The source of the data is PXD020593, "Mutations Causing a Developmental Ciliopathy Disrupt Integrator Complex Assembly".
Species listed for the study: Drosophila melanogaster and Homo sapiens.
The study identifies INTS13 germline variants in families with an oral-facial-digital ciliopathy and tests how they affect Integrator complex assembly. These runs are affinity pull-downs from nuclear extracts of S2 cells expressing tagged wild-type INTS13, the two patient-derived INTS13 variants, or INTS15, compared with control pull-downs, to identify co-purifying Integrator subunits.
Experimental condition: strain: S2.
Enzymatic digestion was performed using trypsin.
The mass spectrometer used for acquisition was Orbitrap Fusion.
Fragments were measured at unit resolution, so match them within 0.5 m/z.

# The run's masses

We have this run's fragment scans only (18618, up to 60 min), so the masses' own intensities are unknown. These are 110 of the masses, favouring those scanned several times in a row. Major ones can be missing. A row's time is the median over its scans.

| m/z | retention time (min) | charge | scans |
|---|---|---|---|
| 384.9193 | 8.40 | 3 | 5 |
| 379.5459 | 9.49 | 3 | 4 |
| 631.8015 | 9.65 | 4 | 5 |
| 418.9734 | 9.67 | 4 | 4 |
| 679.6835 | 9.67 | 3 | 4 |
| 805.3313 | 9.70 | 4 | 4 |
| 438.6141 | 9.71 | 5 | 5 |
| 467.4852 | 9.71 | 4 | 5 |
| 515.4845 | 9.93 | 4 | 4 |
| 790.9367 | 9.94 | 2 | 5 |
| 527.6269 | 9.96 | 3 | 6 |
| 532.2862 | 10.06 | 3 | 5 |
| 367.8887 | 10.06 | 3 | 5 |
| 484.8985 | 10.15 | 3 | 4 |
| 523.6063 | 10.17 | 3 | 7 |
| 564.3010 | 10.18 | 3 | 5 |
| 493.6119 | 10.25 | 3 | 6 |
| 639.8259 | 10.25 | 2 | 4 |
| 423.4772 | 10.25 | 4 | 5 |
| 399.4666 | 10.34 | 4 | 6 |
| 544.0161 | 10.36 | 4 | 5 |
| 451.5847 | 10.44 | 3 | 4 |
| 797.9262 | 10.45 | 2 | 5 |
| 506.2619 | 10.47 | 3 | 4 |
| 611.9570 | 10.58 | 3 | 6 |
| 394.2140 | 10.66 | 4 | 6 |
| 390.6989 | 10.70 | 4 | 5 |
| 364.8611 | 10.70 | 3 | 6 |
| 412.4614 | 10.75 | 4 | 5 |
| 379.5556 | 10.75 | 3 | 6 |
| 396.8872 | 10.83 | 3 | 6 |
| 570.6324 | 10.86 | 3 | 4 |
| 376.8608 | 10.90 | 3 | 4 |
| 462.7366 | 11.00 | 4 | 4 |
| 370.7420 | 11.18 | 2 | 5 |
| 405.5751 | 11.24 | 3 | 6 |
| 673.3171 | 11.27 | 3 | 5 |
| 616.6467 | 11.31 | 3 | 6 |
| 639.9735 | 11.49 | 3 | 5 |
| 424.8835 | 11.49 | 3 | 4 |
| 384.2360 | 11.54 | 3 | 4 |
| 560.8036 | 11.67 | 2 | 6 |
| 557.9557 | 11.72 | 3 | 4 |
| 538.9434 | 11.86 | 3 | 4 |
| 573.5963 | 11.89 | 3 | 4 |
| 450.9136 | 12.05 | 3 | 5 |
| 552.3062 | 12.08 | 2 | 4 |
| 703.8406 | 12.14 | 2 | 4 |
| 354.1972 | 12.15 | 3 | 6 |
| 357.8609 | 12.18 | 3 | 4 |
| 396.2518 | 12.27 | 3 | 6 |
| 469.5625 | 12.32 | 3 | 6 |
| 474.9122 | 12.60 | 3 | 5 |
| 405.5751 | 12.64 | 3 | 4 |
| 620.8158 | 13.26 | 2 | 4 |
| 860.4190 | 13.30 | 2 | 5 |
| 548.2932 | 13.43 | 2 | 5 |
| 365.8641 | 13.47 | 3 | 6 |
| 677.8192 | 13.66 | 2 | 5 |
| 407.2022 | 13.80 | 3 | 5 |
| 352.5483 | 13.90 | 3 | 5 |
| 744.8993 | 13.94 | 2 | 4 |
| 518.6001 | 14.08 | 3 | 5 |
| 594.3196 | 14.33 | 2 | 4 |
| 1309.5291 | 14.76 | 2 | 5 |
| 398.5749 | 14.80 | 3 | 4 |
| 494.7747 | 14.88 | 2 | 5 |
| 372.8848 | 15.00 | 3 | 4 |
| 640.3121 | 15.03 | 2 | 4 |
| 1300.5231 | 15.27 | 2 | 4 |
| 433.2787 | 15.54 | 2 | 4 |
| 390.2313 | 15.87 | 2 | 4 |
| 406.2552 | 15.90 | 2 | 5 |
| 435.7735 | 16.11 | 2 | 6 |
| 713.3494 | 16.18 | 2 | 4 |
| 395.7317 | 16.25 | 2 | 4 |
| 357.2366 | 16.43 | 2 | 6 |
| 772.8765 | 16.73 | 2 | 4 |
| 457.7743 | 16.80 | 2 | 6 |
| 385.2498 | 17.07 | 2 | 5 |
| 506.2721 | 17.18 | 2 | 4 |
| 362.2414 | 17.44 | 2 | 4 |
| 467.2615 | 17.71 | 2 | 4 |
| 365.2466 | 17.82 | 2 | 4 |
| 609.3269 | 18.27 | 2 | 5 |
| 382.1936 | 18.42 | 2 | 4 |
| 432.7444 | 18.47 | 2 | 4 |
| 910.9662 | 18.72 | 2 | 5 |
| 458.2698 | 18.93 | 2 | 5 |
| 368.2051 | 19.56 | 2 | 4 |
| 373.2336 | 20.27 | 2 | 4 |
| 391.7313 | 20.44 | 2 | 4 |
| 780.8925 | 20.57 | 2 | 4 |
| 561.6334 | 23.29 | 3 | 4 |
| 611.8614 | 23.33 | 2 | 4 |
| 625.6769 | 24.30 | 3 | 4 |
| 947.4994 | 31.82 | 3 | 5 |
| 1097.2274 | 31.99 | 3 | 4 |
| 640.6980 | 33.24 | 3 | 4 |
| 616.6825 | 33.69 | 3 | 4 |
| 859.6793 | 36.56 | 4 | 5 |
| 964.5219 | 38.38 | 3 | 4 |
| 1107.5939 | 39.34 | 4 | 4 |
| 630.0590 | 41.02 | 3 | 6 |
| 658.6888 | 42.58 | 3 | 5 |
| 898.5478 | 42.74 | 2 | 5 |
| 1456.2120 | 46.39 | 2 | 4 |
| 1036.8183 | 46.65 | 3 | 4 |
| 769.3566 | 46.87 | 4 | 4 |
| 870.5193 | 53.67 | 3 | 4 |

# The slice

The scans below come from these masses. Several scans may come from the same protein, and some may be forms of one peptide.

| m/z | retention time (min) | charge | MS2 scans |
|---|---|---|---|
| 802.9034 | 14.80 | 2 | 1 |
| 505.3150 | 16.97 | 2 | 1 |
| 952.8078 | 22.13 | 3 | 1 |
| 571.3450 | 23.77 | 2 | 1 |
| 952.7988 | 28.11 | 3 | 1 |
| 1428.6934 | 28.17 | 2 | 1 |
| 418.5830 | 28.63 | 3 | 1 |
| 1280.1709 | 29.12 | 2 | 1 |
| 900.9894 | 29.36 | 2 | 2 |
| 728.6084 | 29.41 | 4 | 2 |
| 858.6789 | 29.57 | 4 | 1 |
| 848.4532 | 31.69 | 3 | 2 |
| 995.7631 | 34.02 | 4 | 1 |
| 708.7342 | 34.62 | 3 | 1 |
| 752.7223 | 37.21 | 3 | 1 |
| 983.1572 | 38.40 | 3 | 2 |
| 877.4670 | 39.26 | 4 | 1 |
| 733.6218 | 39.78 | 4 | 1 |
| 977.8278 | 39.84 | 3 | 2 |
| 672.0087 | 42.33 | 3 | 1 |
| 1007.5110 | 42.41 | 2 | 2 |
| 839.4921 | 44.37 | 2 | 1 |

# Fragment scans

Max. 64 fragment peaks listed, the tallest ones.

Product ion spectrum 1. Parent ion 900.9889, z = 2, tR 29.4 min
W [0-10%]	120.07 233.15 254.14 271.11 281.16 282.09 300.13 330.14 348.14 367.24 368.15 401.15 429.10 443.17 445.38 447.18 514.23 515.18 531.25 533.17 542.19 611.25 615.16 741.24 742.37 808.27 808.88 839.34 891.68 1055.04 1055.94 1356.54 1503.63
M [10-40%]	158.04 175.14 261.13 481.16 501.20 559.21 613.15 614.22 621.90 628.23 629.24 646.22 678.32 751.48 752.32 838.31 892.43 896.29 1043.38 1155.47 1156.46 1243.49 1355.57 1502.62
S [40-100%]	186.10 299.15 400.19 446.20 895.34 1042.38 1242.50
Best candidate: NAIFLSLFGSHLTPQR, 0.99
Source protein: Integrator complex subunit 15 (IntS15, Q9VPF9)
Labelled peaks: y1 at 175.14, y3 at 400.19, y4 at 501.20, y5 at 614.22, y6 at 751.48, y7 at 838.31, y8 at 895.34, y9 at 1042.38, y10 at 1155.47, y11 at 1242.50, y11++ at 621.90, y12 at 1355.57, y12++ at 678.32, y13 at 1502.62, y14++ at 808.27, b2 at 186.10, b3 at 299.15, b4 at 446.20, b5 at 559.21, b6 at 646.22, b3-H2O at 281.16, b3-NH3 at 282.09, b4-NH3 at 429.10, b5-NH3 at 542.19, b6-H2O at 628.23, b7-H2O at 741.24, b7-NH3 at 742.37, a3 at 271.11, a5 at 531.25, a2 or y1-NH3 at 158.04, imm F at 120.07, y3 isotope at 401.15, b4 isotope at 447.18, y5 isotope at 615.16, y6 isotope at 752.32, y7 isotope at 839.34, y8 isotope at 896.29, y9 isotope at 1043.38, y10 isotope at 1156.46, y11 isotope at 1243.49, y12 isotope at 1356.54, y13 isotope at 1503.63

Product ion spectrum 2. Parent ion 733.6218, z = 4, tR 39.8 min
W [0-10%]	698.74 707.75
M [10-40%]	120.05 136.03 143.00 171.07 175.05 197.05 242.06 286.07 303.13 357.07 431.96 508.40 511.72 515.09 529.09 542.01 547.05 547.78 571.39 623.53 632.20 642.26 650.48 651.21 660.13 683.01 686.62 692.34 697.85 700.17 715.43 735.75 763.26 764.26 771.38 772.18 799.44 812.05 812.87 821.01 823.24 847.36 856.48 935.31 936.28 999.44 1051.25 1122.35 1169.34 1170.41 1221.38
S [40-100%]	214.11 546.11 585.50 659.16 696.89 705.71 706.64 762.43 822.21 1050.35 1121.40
Best candidate: QLPMVGPHFAANFMVAVADLYLNEQR, 0.99
Source protein: Integrator complex subunit 15 (IntS15, Q9VPF9)
Labelled peaks: y1 at 175.05, y2 at 303.13, y3 at 431.96, y4 at 546.11, y5 at 659.16, y6 at 822.21, y7 at 935.31, y8 at 1050.35, y9 at 1121.40, b2 at 242.06, b12++ at 632.20, b13++ at 705.71, b14++ at 771.38, b15++ at 821.01, b16++ at 856.48, b19++ at 999.44, y2-NH3 at 286.07, y4-NH3 at 529.09, b13-H2O++ at 696.89, b14-H2O++ at 762.43, b16-H2O++ at 847.36, a2 at 214.11, imm F at 120.05, imm Y at 136.03, y4 isotope at 547.05, y5 isotope at 660.13, y6 isotope at 823.24, y7 isotope at 936.28, y8 isotope at 1051.25, y9 isotope at 1122.35

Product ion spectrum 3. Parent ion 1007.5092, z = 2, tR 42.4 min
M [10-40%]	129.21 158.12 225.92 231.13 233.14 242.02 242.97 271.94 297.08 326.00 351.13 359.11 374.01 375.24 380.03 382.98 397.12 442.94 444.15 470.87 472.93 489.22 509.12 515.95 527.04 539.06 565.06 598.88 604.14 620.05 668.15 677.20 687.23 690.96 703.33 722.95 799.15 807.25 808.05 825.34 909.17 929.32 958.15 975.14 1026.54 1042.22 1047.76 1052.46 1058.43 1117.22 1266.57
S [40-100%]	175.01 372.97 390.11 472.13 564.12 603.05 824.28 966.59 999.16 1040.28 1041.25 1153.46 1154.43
Best candidate: QNM(+15.99)VMQIISEFIFLER, 0.99
Source protein: Integrator complex subunit 15 (IntS15, Q9VPF9)
Labelled peaks: y1 at 175.01, y4 at 564.12, y5 at 677.20, y6 at 824.28, y8 at 1040.28, y9 at 1153.46, y10 at 1266.57, b2 at 242.97, b3 at 390.11, b5 at 620.05, y6-NH3 at 807.25, b2-NH3 at 225.92, b3-NH3 at 372.97, b5-NH3 at 603.05, precursor-NH3++ at 999.16, b5-NH3 isotope at 604.14, y6 isotope at 825.34, y8 isotope at 1041.25

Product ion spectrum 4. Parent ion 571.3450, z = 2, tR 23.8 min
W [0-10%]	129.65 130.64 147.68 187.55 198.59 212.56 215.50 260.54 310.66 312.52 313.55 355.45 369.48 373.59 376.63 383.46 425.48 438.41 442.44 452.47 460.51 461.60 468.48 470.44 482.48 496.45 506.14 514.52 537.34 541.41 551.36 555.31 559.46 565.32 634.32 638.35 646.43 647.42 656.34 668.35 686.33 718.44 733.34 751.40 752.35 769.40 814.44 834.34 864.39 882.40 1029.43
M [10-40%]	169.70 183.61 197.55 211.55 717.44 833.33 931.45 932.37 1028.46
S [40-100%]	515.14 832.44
Best candidate: IPVDASVSLLK, 0.99
Source protein: Integrator complex subunit 11 (IntS11, Q9VAH9)
Labelled peaks: y4 at 460.51, y5 at 559.46, y6 at 646.43, y7 at 717.44, y8 at 832.44, y9 at 931.45, y10 at 1028.46, y10++ at 515.14, b4 at 425.48, b8 at 769.40, y3-H2O at 355.45, b8-H2O at 751.40, a6 at 555.31, y4 isotope at 461.60, y6 isotope at 647.42, y7 isotope at 718.44, b8-H2O isotope at 752.35, y8 isotope at 833.33, y9 isotope at 932.37, y10 isotope at 1029.43

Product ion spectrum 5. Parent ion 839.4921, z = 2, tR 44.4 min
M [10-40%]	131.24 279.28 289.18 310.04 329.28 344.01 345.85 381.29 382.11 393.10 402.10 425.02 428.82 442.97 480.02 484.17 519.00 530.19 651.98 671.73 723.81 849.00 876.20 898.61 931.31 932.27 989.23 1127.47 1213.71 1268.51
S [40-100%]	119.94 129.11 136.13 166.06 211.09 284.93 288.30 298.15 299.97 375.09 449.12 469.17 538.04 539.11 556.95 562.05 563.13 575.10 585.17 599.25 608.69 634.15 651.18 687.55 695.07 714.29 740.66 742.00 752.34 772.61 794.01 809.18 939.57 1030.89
Best candidate: RATQKLEAEILLHR, 0.98
Source protein: dual-specificity kinase (cdi, Q9Y1A8)
Labelled peaks: b3 at 329.28, b5 at 585.17, b8 at 898.61, a1 at 129.11

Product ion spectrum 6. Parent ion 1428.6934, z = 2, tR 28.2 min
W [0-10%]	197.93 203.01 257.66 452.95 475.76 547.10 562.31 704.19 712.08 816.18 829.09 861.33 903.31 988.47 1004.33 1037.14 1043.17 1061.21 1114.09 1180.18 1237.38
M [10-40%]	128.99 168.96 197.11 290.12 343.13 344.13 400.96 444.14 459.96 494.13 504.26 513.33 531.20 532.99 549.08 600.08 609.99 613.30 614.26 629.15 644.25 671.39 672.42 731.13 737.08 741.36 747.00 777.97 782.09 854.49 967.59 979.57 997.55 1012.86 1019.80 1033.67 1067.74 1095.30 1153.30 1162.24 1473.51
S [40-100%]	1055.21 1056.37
Best candidate: IKDEFNLETYMPANGETC(+57.02)VISTPVK, 0.90
Source protein: Integrator complex subunit 11 (IntS11, Q9VAH9)
Labelled peaks: y3 at 343.13, y4 at 444.14, y5 at 531.20, y6 at 644.25, y8 at 903.31, y9 at 1004.33, y19++ at 1055.21, b12++ at 741.36, y1-H2O at 128.99

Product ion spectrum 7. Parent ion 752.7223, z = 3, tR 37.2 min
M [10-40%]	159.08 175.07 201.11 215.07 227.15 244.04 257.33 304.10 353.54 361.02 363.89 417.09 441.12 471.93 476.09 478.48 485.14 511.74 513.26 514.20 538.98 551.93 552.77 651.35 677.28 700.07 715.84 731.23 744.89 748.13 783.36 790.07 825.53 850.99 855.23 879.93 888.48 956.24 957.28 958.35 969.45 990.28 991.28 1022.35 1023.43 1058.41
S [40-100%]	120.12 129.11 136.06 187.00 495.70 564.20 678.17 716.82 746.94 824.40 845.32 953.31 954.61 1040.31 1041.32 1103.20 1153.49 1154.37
Against scan 3, this peptide measures about 242.14 Da heavier. Recurring here: that scan's y1, y4, y5, y6, y8 and y9. Moved by the same mass: that scan's b2 to 485.14 (b4 here).
Best candidate: NKQNM(+15.99)VMQIISEFIFLER, 0.85 / NKQNMVM(+15.99)QIISEFIFLER, 0.10
Source protein: Integrator complex subunit 15 (IntS15, Q9VPF9)
Labelled peaks under the best match: y1 at 175.07, y2 at 304.10, y3 at 417.09, y4 at 564.20, y5 at 677.28, y6 at 824.40, y7 at 953.31, y8 at 1040.31, y9 at 1153.49, b4 at 485.14, b6 at 731.23, b8 at 990.28, b8++ at 495.70, b9 at 1103.20, b9++ at 551.93, b12++ at 716.82, b13++ at 790.07, y8-H2O at 1022.35, a2 at 215.07, precursor-H2O+++ at 746.94, imm F at 120.12

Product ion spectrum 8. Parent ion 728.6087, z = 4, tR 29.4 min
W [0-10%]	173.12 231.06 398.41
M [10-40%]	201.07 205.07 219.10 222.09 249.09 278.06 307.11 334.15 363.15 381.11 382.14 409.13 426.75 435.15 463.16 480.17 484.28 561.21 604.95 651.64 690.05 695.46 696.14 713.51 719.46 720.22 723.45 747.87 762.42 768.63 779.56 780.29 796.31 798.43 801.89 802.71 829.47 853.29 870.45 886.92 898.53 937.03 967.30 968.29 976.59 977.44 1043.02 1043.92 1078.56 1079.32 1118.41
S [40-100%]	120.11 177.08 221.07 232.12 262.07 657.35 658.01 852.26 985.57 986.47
Best candidate: GFGFVTFADPTNVNHVLQNGPHTLDGR via the M+1 peak, 0.80
Source protein: Heterogeneous nuclear ribonucleoprotein 27C (Hrb27C, P48809), if the peptide is right
Labelled peaks: y2 at 232.12, y5 at 561.21, y7++ at 398.41, y8 at 852.26, y8++ at 426.75, y14++ at 779.56, y18+++ at 657.35, y19+++ at 695.46, y22+++ at 801.89, b2 at 205.07, b3 at 262.07, b4 at 409.13, a2 at 177.08, imm F at 120.11, y8 isotope at 853.29

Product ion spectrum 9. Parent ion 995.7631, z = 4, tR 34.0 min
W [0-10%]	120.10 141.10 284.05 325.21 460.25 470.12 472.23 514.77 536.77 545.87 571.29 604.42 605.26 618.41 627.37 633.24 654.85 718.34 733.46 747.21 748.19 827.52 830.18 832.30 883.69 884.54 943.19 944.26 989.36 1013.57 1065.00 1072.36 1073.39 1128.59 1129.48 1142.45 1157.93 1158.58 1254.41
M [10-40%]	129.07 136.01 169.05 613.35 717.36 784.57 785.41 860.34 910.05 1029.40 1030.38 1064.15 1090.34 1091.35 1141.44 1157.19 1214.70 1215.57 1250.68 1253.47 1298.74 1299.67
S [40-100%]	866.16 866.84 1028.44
Against scan 4, the neutral mass is about 2838.35 Da heavier. The peaks in common include that scan's y4, y7, y10 and y10++.
Best candidate: IKDEFNLETYMPAN(+0.98)GETC(+57.02)VISTPVKIPVDASVSLLK, 0.95
Source protein: Integrator complex subunit 11 (IntS11, Q9VAH9)
Labelled peaks: y4 at 460.25, y7 at 717.36, y10 at 1028.44, y10++ at 514.77, y11++ at 571.29, y14++ at 733.46, y16++ at 827.52, y19++ at 1013.57, y20++ at 1064.15, y21++ at 1128.59, y22++ at 1157.19, y23++ at 1214.70, y25++ at 1298.74, y25+++ at 866.16, y26+++ at 910.05, b5 at 633.24, b6 at 747.21, b7 at 860.34, b8 at 989.36, b9 at 1090.34, b9++ at 545.87, b10 at 1253.47, b10++ at 627.37, y1-H2O at 129.07, b9-H2O at 1072.36, y11 or b31+++ at 1141.44, imm F at 120.10, imm Y at 136.01, y7 isotope at 718.34, y10 isotope at 1029.40, b9 isotope at 1091.35, b10 isotope at 1254.41

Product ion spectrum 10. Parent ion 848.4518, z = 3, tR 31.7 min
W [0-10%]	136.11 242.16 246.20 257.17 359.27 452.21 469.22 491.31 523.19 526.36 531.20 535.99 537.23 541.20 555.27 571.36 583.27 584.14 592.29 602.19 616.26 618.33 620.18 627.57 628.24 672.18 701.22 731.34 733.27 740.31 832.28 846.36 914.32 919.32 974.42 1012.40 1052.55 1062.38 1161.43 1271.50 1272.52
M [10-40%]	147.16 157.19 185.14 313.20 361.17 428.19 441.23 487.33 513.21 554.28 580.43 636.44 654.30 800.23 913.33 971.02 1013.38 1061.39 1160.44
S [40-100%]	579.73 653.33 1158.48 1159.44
Best candidate: ALQQLVSSGESTALPSQDLMQIVK, 0.99
Source protein: Integrator complex subunit 15 (IntS15, Q9VPF9)
Labelled peaks: y1 at 147.16, y2 at 246.20, y3 at 359.27, y4 at 487.33, y5 at 618.33, y6 at 731.34, y7 at 846.36, y8 at 974.42, y9 at 1061.39, y9++ at 531.20, y10 at 1158.48, y10++ at 579.73, y20++ at 1052.55, b2 at 185.14, b3 at 313.20, b4 at 441.23, b5 at 554.28, b6 at 653.33, b7 at 740.31, b10 at 1013.38, y4-H2O at 469.22, b5-NH3 at 537.23, b12-H2O++ at 592.29, a2 or b3++ at 157.19, y11++ or b6-NH3 at 636.44, b5 isotope at 555.27, b6 isotope at 654.30, y9 isotope at 1062.38, y10 isotope at 1159.44

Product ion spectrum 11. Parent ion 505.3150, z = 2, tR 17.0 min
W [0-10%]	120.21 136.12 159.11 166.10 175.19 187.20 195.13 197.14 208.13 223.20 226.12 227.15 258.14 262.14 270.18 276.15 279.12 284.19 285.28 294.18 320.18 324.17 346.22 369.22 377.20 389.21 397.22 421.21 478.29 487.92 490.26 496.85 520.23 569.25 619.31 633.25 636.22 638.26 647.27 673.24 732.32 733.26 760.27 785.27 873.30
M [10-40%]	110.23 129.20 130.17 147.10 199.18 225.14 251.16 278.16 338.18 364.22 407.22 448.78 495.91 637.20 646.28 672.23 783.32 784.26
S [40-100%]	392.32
Best candidate: LIHGVLVMK, 0.99
Source protein: Integrator complex subunit 11 (IntS11, Q9VAH9)
Labelled peaks: y1 at 147.10, y2 at 278.16, y3 at 377.20, y4 at 490.26, y6 at 646.28, y7 at 783.32, y7++ at 392.32, y8++ at 448.78, b2 at 227.15, b3 at 364.22, b4 at 421.21, b5 at 520.23, b6 at 633.25, b7 at 732.32, b3-H2O at 346.22, a2 at 199.18, imm H at 110.23, y6 isotope at 647.27, b7 isotope at 733.26, y7 isotope at 784.26

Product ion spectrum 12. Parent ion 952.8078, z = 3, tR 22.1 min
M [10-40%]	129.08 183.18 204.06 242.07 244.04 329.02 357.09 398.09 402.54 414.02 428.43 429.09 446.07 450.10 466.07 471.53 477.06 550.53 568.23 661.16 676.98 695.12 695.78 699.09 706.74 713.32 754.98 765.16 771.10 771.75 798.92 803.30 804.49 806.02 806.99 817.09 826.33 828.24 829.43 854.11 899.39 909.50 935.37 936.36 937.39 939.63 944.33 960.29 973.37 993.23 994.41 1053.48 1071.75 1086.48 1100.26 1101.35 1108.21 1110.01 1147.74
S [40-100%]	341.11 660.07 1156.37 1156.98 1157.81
Best candidate: VAVSGMPGTSTTVQAGNVVSSVQMHGQAR, 0.90
Source protein: Helicase domino (dom, Q9NDJ2)
Labelled peaks: y5 at 568.23, y18++ at 935.37, y22++ at 1108.21, y23++ at 1156.98, y8-NH3 at 909.50, y15++ or b17-H2O++ at 771.10

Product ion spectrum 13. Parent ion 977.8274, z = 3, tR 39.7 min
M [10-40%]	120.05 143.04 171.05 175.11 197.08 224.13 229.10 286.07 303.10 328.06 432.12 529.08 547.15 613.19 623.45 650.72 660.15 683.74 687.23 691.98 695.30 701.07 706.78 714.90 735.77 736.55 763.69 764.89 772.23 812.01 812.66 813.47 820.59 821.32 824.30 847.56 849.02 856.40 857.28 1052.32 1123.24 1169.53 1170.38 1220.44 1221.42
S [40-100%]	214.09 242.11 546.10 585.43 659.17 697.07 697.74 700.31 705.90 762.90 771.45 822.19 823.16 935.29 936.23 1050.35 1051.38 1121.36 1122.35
The same neutral mass as scan 2, in a different charge state and at about the same time. Shared peaks include scan 2's y2, y3, y4, y5, y6, y7, y8 and y9.
Best candidate: QLPMVGPHFAANFMVAVADLYLNEQR, 0.99
Source protein: Integrator complex subunit 15 (IntS15, Q9VPF9)
Labelled peaks: y1 at 175.11, y2 at 303.10, y3 at 432.12, y4 at 546.10, y5 at 659.17, y6 at 822.19, y7 at 935.29, y8 at 1050.35, y9 at 1121.36, y10 at 1220.44, b2 at 242.11, b13++ at 705.90, b14++ at 771.45, b16++ at 856.40, y2-NH3 at 286.07, y4-NH3 at 529.08, a2 at 214.09, b15++ or y22+++ at 821.32, imm F at 120.05, y4 isotope at 547.15, y5 isotope at 660.15, y6 isotope at 823.16, y8 isotope at 1051.38, y9 isotope at 1122.35, y10 isotope at 1221.42

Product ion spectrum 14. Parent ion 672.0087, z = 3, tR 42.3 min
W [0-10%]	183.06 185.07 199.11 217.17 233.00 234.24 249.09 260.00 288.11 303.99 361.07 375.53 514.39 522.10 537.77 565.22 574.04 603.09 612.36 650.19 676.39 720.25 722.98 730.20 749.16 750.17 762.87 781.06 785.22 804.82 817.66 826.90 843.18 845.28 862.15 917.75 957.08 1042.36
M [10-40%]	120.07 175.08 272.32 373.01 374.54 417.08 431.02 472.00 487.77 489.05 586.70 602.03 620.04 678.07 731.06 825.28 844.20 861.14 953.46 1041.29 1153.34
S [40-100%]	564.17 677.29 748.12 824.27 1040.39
Same neutral mass as scan 3, at another charge and at about the same time. Shared peaks include that scan's b5, y1, y4, y5, y6, y8 and y9.
Best candidate: QNM(+15.99)VMQIISEFIFLER, 0.99
Source protein: Integrator complex subunit 15 (IntS15, Q9VPF9)
Labelled peaks: y1 at 175.08, y2 at 303.99, y3 at 417.08, y4 at 564.17, y5 at 677.29, y6 at 824.27, y7 at 953.46, y8 at 1040.39, y9 at 1153.34, b4 at 489.05, b5 at 620.04, b6 at 748.12, b6++ at 374.54, b7 at 861.14, b7++ at 431.02, b8++ at 487.77, b3-NH3 at 373.01, b4-NH3 at 472.00, b5-H2O at 602.03, b6-H2O at 730.20, b6-NH3 at 731.06, b7-H2O at 843.18, b7-NH3 at 844.20, b9-H2O++ at 522.10, b10-H2O++ at 586.70, imm F at 120.07, y4 isotope at 565.22, b6 isotope at 749.16, y6 isotope at 825.28, b7-NH3 isotope at 845.28, b7 isotope at 862.15, y8 isotope at 1041.29

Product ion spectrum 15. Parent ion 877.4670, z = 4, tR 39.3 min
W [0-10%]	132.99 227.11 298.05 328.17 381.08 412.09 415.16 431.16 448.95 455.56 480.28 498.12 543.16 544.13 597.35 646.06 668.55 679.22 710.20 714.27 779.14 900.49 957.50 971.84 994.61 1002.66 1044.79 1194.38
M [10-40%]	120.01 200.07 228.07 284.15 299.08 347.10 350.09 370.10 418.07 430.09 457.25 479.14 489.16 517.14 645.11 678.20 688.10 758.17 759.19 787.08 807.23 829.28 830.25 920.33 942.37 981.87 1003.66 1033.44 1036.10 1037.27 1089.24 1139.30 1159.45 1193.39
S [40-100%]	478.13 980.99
Best candidate: FAQAVQIALSSNC(+57.02)ITNQIQLLC(+57.02)LLESLPPHK, 0.99
Source protein: Integrator complex subunit 15 (IntS15, Q9VPF9)
Labelled peaks: y2 at 284.15, y3 at 381.08, y4 at 478.13, y6 at 678.20, y7 at 807.23, y8 at 920.33, y9 at 1033.44, y10 at 1193.39, y12++ at 710.20, y17++ at 1002.66, y19++ at 1139.30, b3 at 347.10, b4 at 418.07, b5 at 517.14, b6 at 645.11, b7 at 758.17, b8 at 829.28, b9 at 942.37, b18++ at 980.99, b19++ at 1044.79, a5 at 489.16, imm F at 120.01, y4 isotope at 479.14, y10 isotope at 1194.38

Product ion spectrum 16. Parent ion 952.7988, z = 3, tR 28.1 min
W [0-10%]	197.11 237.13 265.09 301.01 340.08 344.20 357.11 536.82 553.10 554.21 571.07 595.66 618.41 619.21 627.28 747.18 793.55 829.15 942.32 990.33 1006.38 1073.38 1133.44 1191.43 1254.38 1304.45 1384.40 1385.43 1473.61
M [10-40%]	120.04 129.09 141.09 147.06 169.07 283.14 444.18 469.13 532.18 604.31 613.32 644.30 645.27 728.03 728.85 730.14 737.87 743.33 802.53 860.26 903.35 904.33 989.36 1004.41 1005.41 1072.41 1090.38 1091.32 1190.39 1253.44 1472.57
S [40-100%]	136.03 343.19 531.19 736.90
The same neutral mass as scan 6, at another charge and at about the same time. Recurring here: scan 6's y3, y4, y5, y6, y8 and y9.
Best candidate: IKDEFNLETYMPANGETC(+57.02)VISTPVK, 0.99
Source protein: Integrator complex subunit 11 (IntS11, Q9VAH9)
Labelled peaks: y1 at 147.06, y3 at 343.19, y4 at 444.18, y5 at 531.19, y6 at 644.30, y7 at 743.33, y8 at 903.35, y9 at 1004.41, y10 at 1133.44, y11 at 1190.39, y11++ at 595.66, y12 at 1304.45, y14 at 1472.57, y14++ at 736.90, y15++ at 802.53, b3 at 357.11, b6 at 747.18, b7 at 860.26, b8 at 989.36, b9 at 1090.38, b10 at 1253.44, b11 at 1384.40, y14-H2O++ at 728.03, b3-NH3 at 340.08, b4-NH3 at 469.13, b6-NH3 at 730.14, b9-H2O at 1072.41, imm F at 120.04, imm Y at 136.03, y5 isotope at 532.18, y6 isotope at 645.27, y8 isotope at 904.33, b8 isotope at 990.33, y9 isotope at 1005.41, y11 isotope at 1191.43, b10 isotope at 1254.38, b11 isotope at 1385.43, y14 isotope at 1473.61

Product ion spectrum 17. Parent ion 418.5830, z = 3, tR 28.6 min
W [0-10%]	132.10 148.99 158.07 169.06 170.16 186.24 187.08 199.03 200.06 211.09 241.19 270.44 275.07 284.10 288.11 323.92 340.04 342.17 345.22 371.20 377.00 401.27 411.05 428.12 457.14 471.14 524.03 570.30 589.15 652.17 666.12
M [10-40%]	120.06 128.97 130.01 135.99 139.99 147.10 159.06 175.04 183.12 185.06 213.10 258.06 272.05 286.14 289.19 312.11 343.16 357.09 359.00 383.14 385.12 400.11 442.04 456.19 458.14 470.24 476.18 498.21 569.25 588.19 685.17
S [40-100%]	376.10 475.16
Best candidate: WVVLAPLVSNR, 0.99
Source protein: Integrator complex subunit 15 (IntS15, Q9VPF9)
Labelled peaks: y1 at 175.04, y2 at 289.19, y3 at 376.10, y4 at 475.16, y5 at 588.19, y6++ at 343.16, b2 at 286.14, b3 at 385.12, b4 at 498.21, b5 at 569.25, y2-NH3 at 272.05, y4-NH3 at 458.14, a2 at 258.06, a4 at 470.24, y3 isotope at 377.00, y4 isotope at 476.18, b5 isotope at 570.30, y5 isotope at 589.15

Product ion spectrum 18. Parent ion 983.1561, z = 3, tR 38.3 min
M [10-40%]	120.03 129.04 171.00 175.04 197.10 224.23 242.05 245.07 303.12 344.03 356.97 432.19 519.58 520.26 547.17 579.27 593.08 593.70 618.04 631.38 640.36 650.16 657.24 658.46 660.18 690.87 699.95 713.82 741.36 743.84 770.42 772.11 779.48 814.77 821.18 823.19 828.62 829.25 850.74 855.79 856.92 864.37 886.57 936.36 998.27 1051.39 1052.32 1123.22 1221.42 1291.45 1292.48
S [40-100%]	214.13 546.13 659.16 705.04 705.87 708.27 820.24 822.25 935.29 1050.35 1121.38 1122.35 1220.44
Relative to scan 13, this peptide measures about 15.99 Da heavier. Shared peaks include scan 13's y3, y4, y5, y6, y7, y8, y9 and y10. Moved by the same mass, divided by the ion's charge: that scan's b13++ to 713.82, b14++ to 779.48, b16++ to 864.37.
Best candidate: QLPM(+15.99)VGPHFAANFMVAVADLYLNEQR, 0.80 / QLPMVGPHFAANFM(+15.99)VAVADLYLNEQR, 0.15
Source protein: Integrator complex subunit 15 (IntS15, Q9VPF9)
Labelled peaks under the best match: y1 at 175.04, y2 at 303.12, y3 at 432.19, y4 at 546.13, y5 at 659.16, y6 at 822.25, y7 at 935.29, y8 at 1050.35, y9 at 1121.38, y10 at 1220.44, y11 at 1291.45, b2 at 242.05, b12++ at 640.36, b13++ at 713.82, b14++ at 779.48, b15++ at 829.25, b16++ at 864.37, b14-H2O++ at 770.42, a2 at 214.13, imm F at 120.03, y4 isotope at 547.17, y5 isotope at 660.18, y6 isotope at 823.19, y7 isotope at 936.36, y8 isotope at 1051.39, y9 isotope at 1122.35, y10 isotope at 1221.42, y11 isotope at 1292.48

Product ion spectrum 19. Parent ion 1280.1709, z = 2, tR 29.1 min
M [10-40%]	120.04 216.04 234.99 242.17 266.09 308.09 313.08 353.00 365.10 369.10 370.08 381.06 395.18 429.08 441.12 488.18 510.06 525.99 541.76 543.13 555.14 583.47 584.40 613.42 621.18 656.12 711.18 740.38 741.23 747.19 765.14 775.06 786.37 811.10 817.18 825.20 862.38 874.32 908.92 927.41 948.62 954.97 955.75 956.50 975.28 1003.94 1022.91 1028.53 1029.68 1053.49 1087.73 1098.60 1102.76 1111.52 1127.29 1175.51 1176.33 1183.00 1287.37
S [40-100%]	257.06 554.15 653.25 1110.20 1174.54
Compared with scan 10, this peptide measures about 15.99 Da heavier. Shared peaks include that scan's b3, b4, b5, b6 and b7. Shifted by that mass: scan 10's y7 to 862.38, y10 to 1174.54.
Best candidate: ALQQLVSSGESTALPSQDLM(+15.99)QIVK, 0.90
Source protein: Integrator complex subunit 15 (IntS15, Q9VPF9)
Labelled peaks: y7 at 862.38, y10 at 1174.54, y19++ at 1003.94, b3 at 313.08, b4 at 441.12, b5 at 554.15, b6 at 653.25, b7 at 740.38, b5 isotope at 555.14, b7 isotope at 741.23, y10 isotope at 1175.51

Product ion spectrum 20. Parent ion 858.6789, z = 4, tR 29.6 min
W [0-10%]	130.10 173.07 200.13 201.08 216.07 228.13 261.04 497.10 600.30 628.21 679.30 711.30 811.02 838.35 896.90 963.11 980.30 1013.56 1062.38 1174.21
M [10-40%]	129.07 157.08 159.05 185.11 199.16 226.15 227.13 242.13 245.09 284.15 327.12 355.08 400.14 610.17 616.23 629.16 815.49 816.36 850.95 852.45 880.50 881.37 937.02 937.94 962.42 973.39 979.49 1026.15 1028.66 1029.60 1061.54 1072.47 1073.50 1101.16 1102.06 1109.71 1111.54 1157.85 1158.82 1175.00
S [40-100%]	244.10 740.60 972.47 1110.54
Best candidate: LAGWTVTMQENGSIAIESVEVKVEEDEKDPK, 0.90
Source protein: Integrator complex subunit 11 (IntS11, Q9VAH9)
Labelled peaks: y2 at 244.10, y5 at 616.23, y15++ at 880.50, y16++ at 937.02, y17++ at 972.47, y19++ at 1072.47, b2 at 185.11, b3 at 242.13, b6 at 628.21, y1-H2O at 129.07, y2-H2O at 226.15, b7-H2O at 711.30, a2 at 157.08, imm W at 159.05

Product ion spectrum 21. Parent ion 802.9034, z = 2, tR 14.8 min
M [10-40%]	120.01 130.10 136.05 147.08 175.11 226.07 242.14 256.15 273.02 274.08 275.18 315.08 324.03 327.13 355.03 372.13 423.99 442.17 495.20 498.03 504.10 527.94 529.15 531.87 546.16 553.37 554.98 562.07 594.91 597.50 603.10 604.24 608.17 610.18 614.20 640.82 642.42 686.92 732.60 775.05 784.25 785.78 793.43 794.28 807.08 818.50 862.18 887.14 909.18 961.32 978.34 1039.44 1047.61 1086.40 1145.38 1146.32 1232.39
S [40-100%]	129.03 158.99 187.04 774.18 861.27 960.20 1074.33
Best candidate: SVSVSANVSGNVSGNAR, 0.99
Source protein: IP06776p (Q4V5R6)
Labelled peaks: y1 at 175.11, y5 at 504.10, y6 at 603.10, y8 at 774.18, y9 at 861.27, y10 at 960.20, y11 at 1074.33, y12 at 1145.38, y13 at 1232.39, b2 at 187.04, b3 at 274.08, b4-H2O at 355.03, b5-H2O at 442.17, a2 at 158.99, precursor-H2O++ at 793.43, y8 isotope at 775.05, y9 isotope at 862.18, y10 isotope at 961.32

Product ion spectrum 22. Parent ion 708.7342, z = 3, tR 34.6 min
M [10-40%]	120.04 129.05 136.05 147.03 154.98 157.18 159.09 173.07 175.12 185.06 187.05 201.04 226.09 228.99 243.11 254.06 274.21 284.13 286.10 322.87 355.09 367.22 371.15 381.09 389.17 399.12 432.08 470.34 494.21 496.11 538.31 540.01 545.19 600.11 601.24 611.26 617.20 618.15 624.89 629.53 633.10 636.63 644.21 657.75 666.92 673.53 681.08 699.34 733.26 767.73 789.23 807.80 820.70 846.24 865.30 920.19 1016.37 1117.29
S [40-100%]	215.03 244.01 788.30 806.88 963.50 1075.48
Best candidate: AITLIPGVLETGLFVNMAHK, 0.99
Source protein: ribose-5-phosphate isomerase (CG30410, A9UNB7)
Labelled peaks: y1 at 147.03, y2 at 284.13, y3 at 355.09, y4++ at 244.01, y5 at 600.11, y6 at 699.34, y7 at 846.24, y9 at 1016.37, y15++ at 806.88, y17++ at 920.19, b2 at 185.06, b3 at 286.10, b4 at 399.12, y1-H2O at 129.05, a2 at 157.18, imm F at 120.04

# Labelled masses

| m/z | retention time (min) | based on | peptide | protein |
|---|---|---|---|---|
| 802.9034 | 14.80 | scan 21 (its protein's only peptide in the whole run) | SVSVSANVSGNVSGNAR | IP06776p (Q4V5R6) (rests on one peptide) |
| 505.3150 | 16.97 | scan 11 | LIHGVLVMK | IntS11 |
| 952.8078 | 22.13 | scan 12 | VAVSGMPGTSTTVQAGNVVSSVQMHGQAR | dom |
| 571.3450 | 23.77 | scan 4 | IPVDASVSLLK | IntS11 |
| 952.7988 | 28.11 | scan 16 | IKDEFNLETYMPANGETC(+57.02)VISTPVK | IntS11 |
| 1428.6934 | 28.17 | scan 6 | IKDEFNLETYMPANGETC(+57.02)VISTPVK | IntS11 |
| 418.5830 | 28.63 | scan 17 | WVVLAPLVSNR | IntS15 |
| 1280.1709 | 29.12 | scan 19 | ALQQLVSSGESTALPSQDLM(+15.99)QIVK | IntS15 |
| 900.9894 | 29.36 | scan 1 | NAIFLSLFGSHLTPQR | IntS15 |
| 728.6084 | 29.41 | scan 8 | GFGFVTFADPTNVNHVLQNGPHTLDGR via the M+1 peak (uncertain) | Hrb27C, if the peptide is right |
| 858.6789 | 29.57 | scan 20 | LAGWTVTMQENGSIAIESVEVKVEEDEKDPK | IntS11 |
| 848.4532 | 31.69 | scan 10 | ALQQLVSSGESTALPSQDLMQIVK | IntS15 |
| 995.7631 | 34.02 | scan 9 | IKDEFNLETYMPAN(+0.98)GETC(+57.02)VISTPVKIPVDASVSLLK | IntS11 |
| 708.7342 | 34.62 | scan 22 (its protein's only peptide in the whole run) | AITLIPGVLETGLFVNMAHK | ribose-5-phosphate isomerase (A9UNB7) (rests on one peptide) |
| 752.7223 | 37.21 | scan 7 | NKQNM(+15.99)VMQIISEFIFLER (site uncertain) | IntS15 |
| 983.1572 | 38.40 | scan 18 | QLPM(+15.99)VGPHFAANFMVAVADLYLNEQR (site uncertain) | IntS15 |
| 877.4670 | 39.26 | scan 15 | FAQAVQIALSSNC(+57.02)ITNQIQLLC(+57.02)LLESLPPHK | IntS15 |
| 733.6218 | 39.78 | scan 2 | QLPMVGPHFAANFMVAVADLYLNEQR | IntS15 |
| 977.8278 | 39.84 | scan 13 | QLPMVGPHFAANFMVAVADLYLNEQR | IntS15 |
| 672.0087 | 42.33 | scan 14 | QNM(+15.99)VMQIISEFIFLER | IntS15 |
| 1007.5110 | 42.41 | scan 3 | QNM(+15.99)VMQIISEFIFLER | IntS15 |
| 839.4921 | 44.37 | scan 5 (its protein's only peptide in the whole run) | RATQKLEAEILLHR | cdi (rests on one peptide) |

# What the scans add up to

- Scans 1, 2, 3, 7, 10, 13, 14, 15, 17, 18 and 19: 7 peptides of Integrator complex subunit 15 (IntS15, Q9VPF9). These scans cover residues 41-58, 102-117, 178-203, 257-267, 280-303 and 332-362 of its 373 residues.
- Scans 4, 6, 9, 11, 16 and 20: 5 peptides of Integrator complex subunit 11 (IntS11, Q9VAH9). These scans cover residues 427-462, 480-488 and 540-570 of its 597 residues.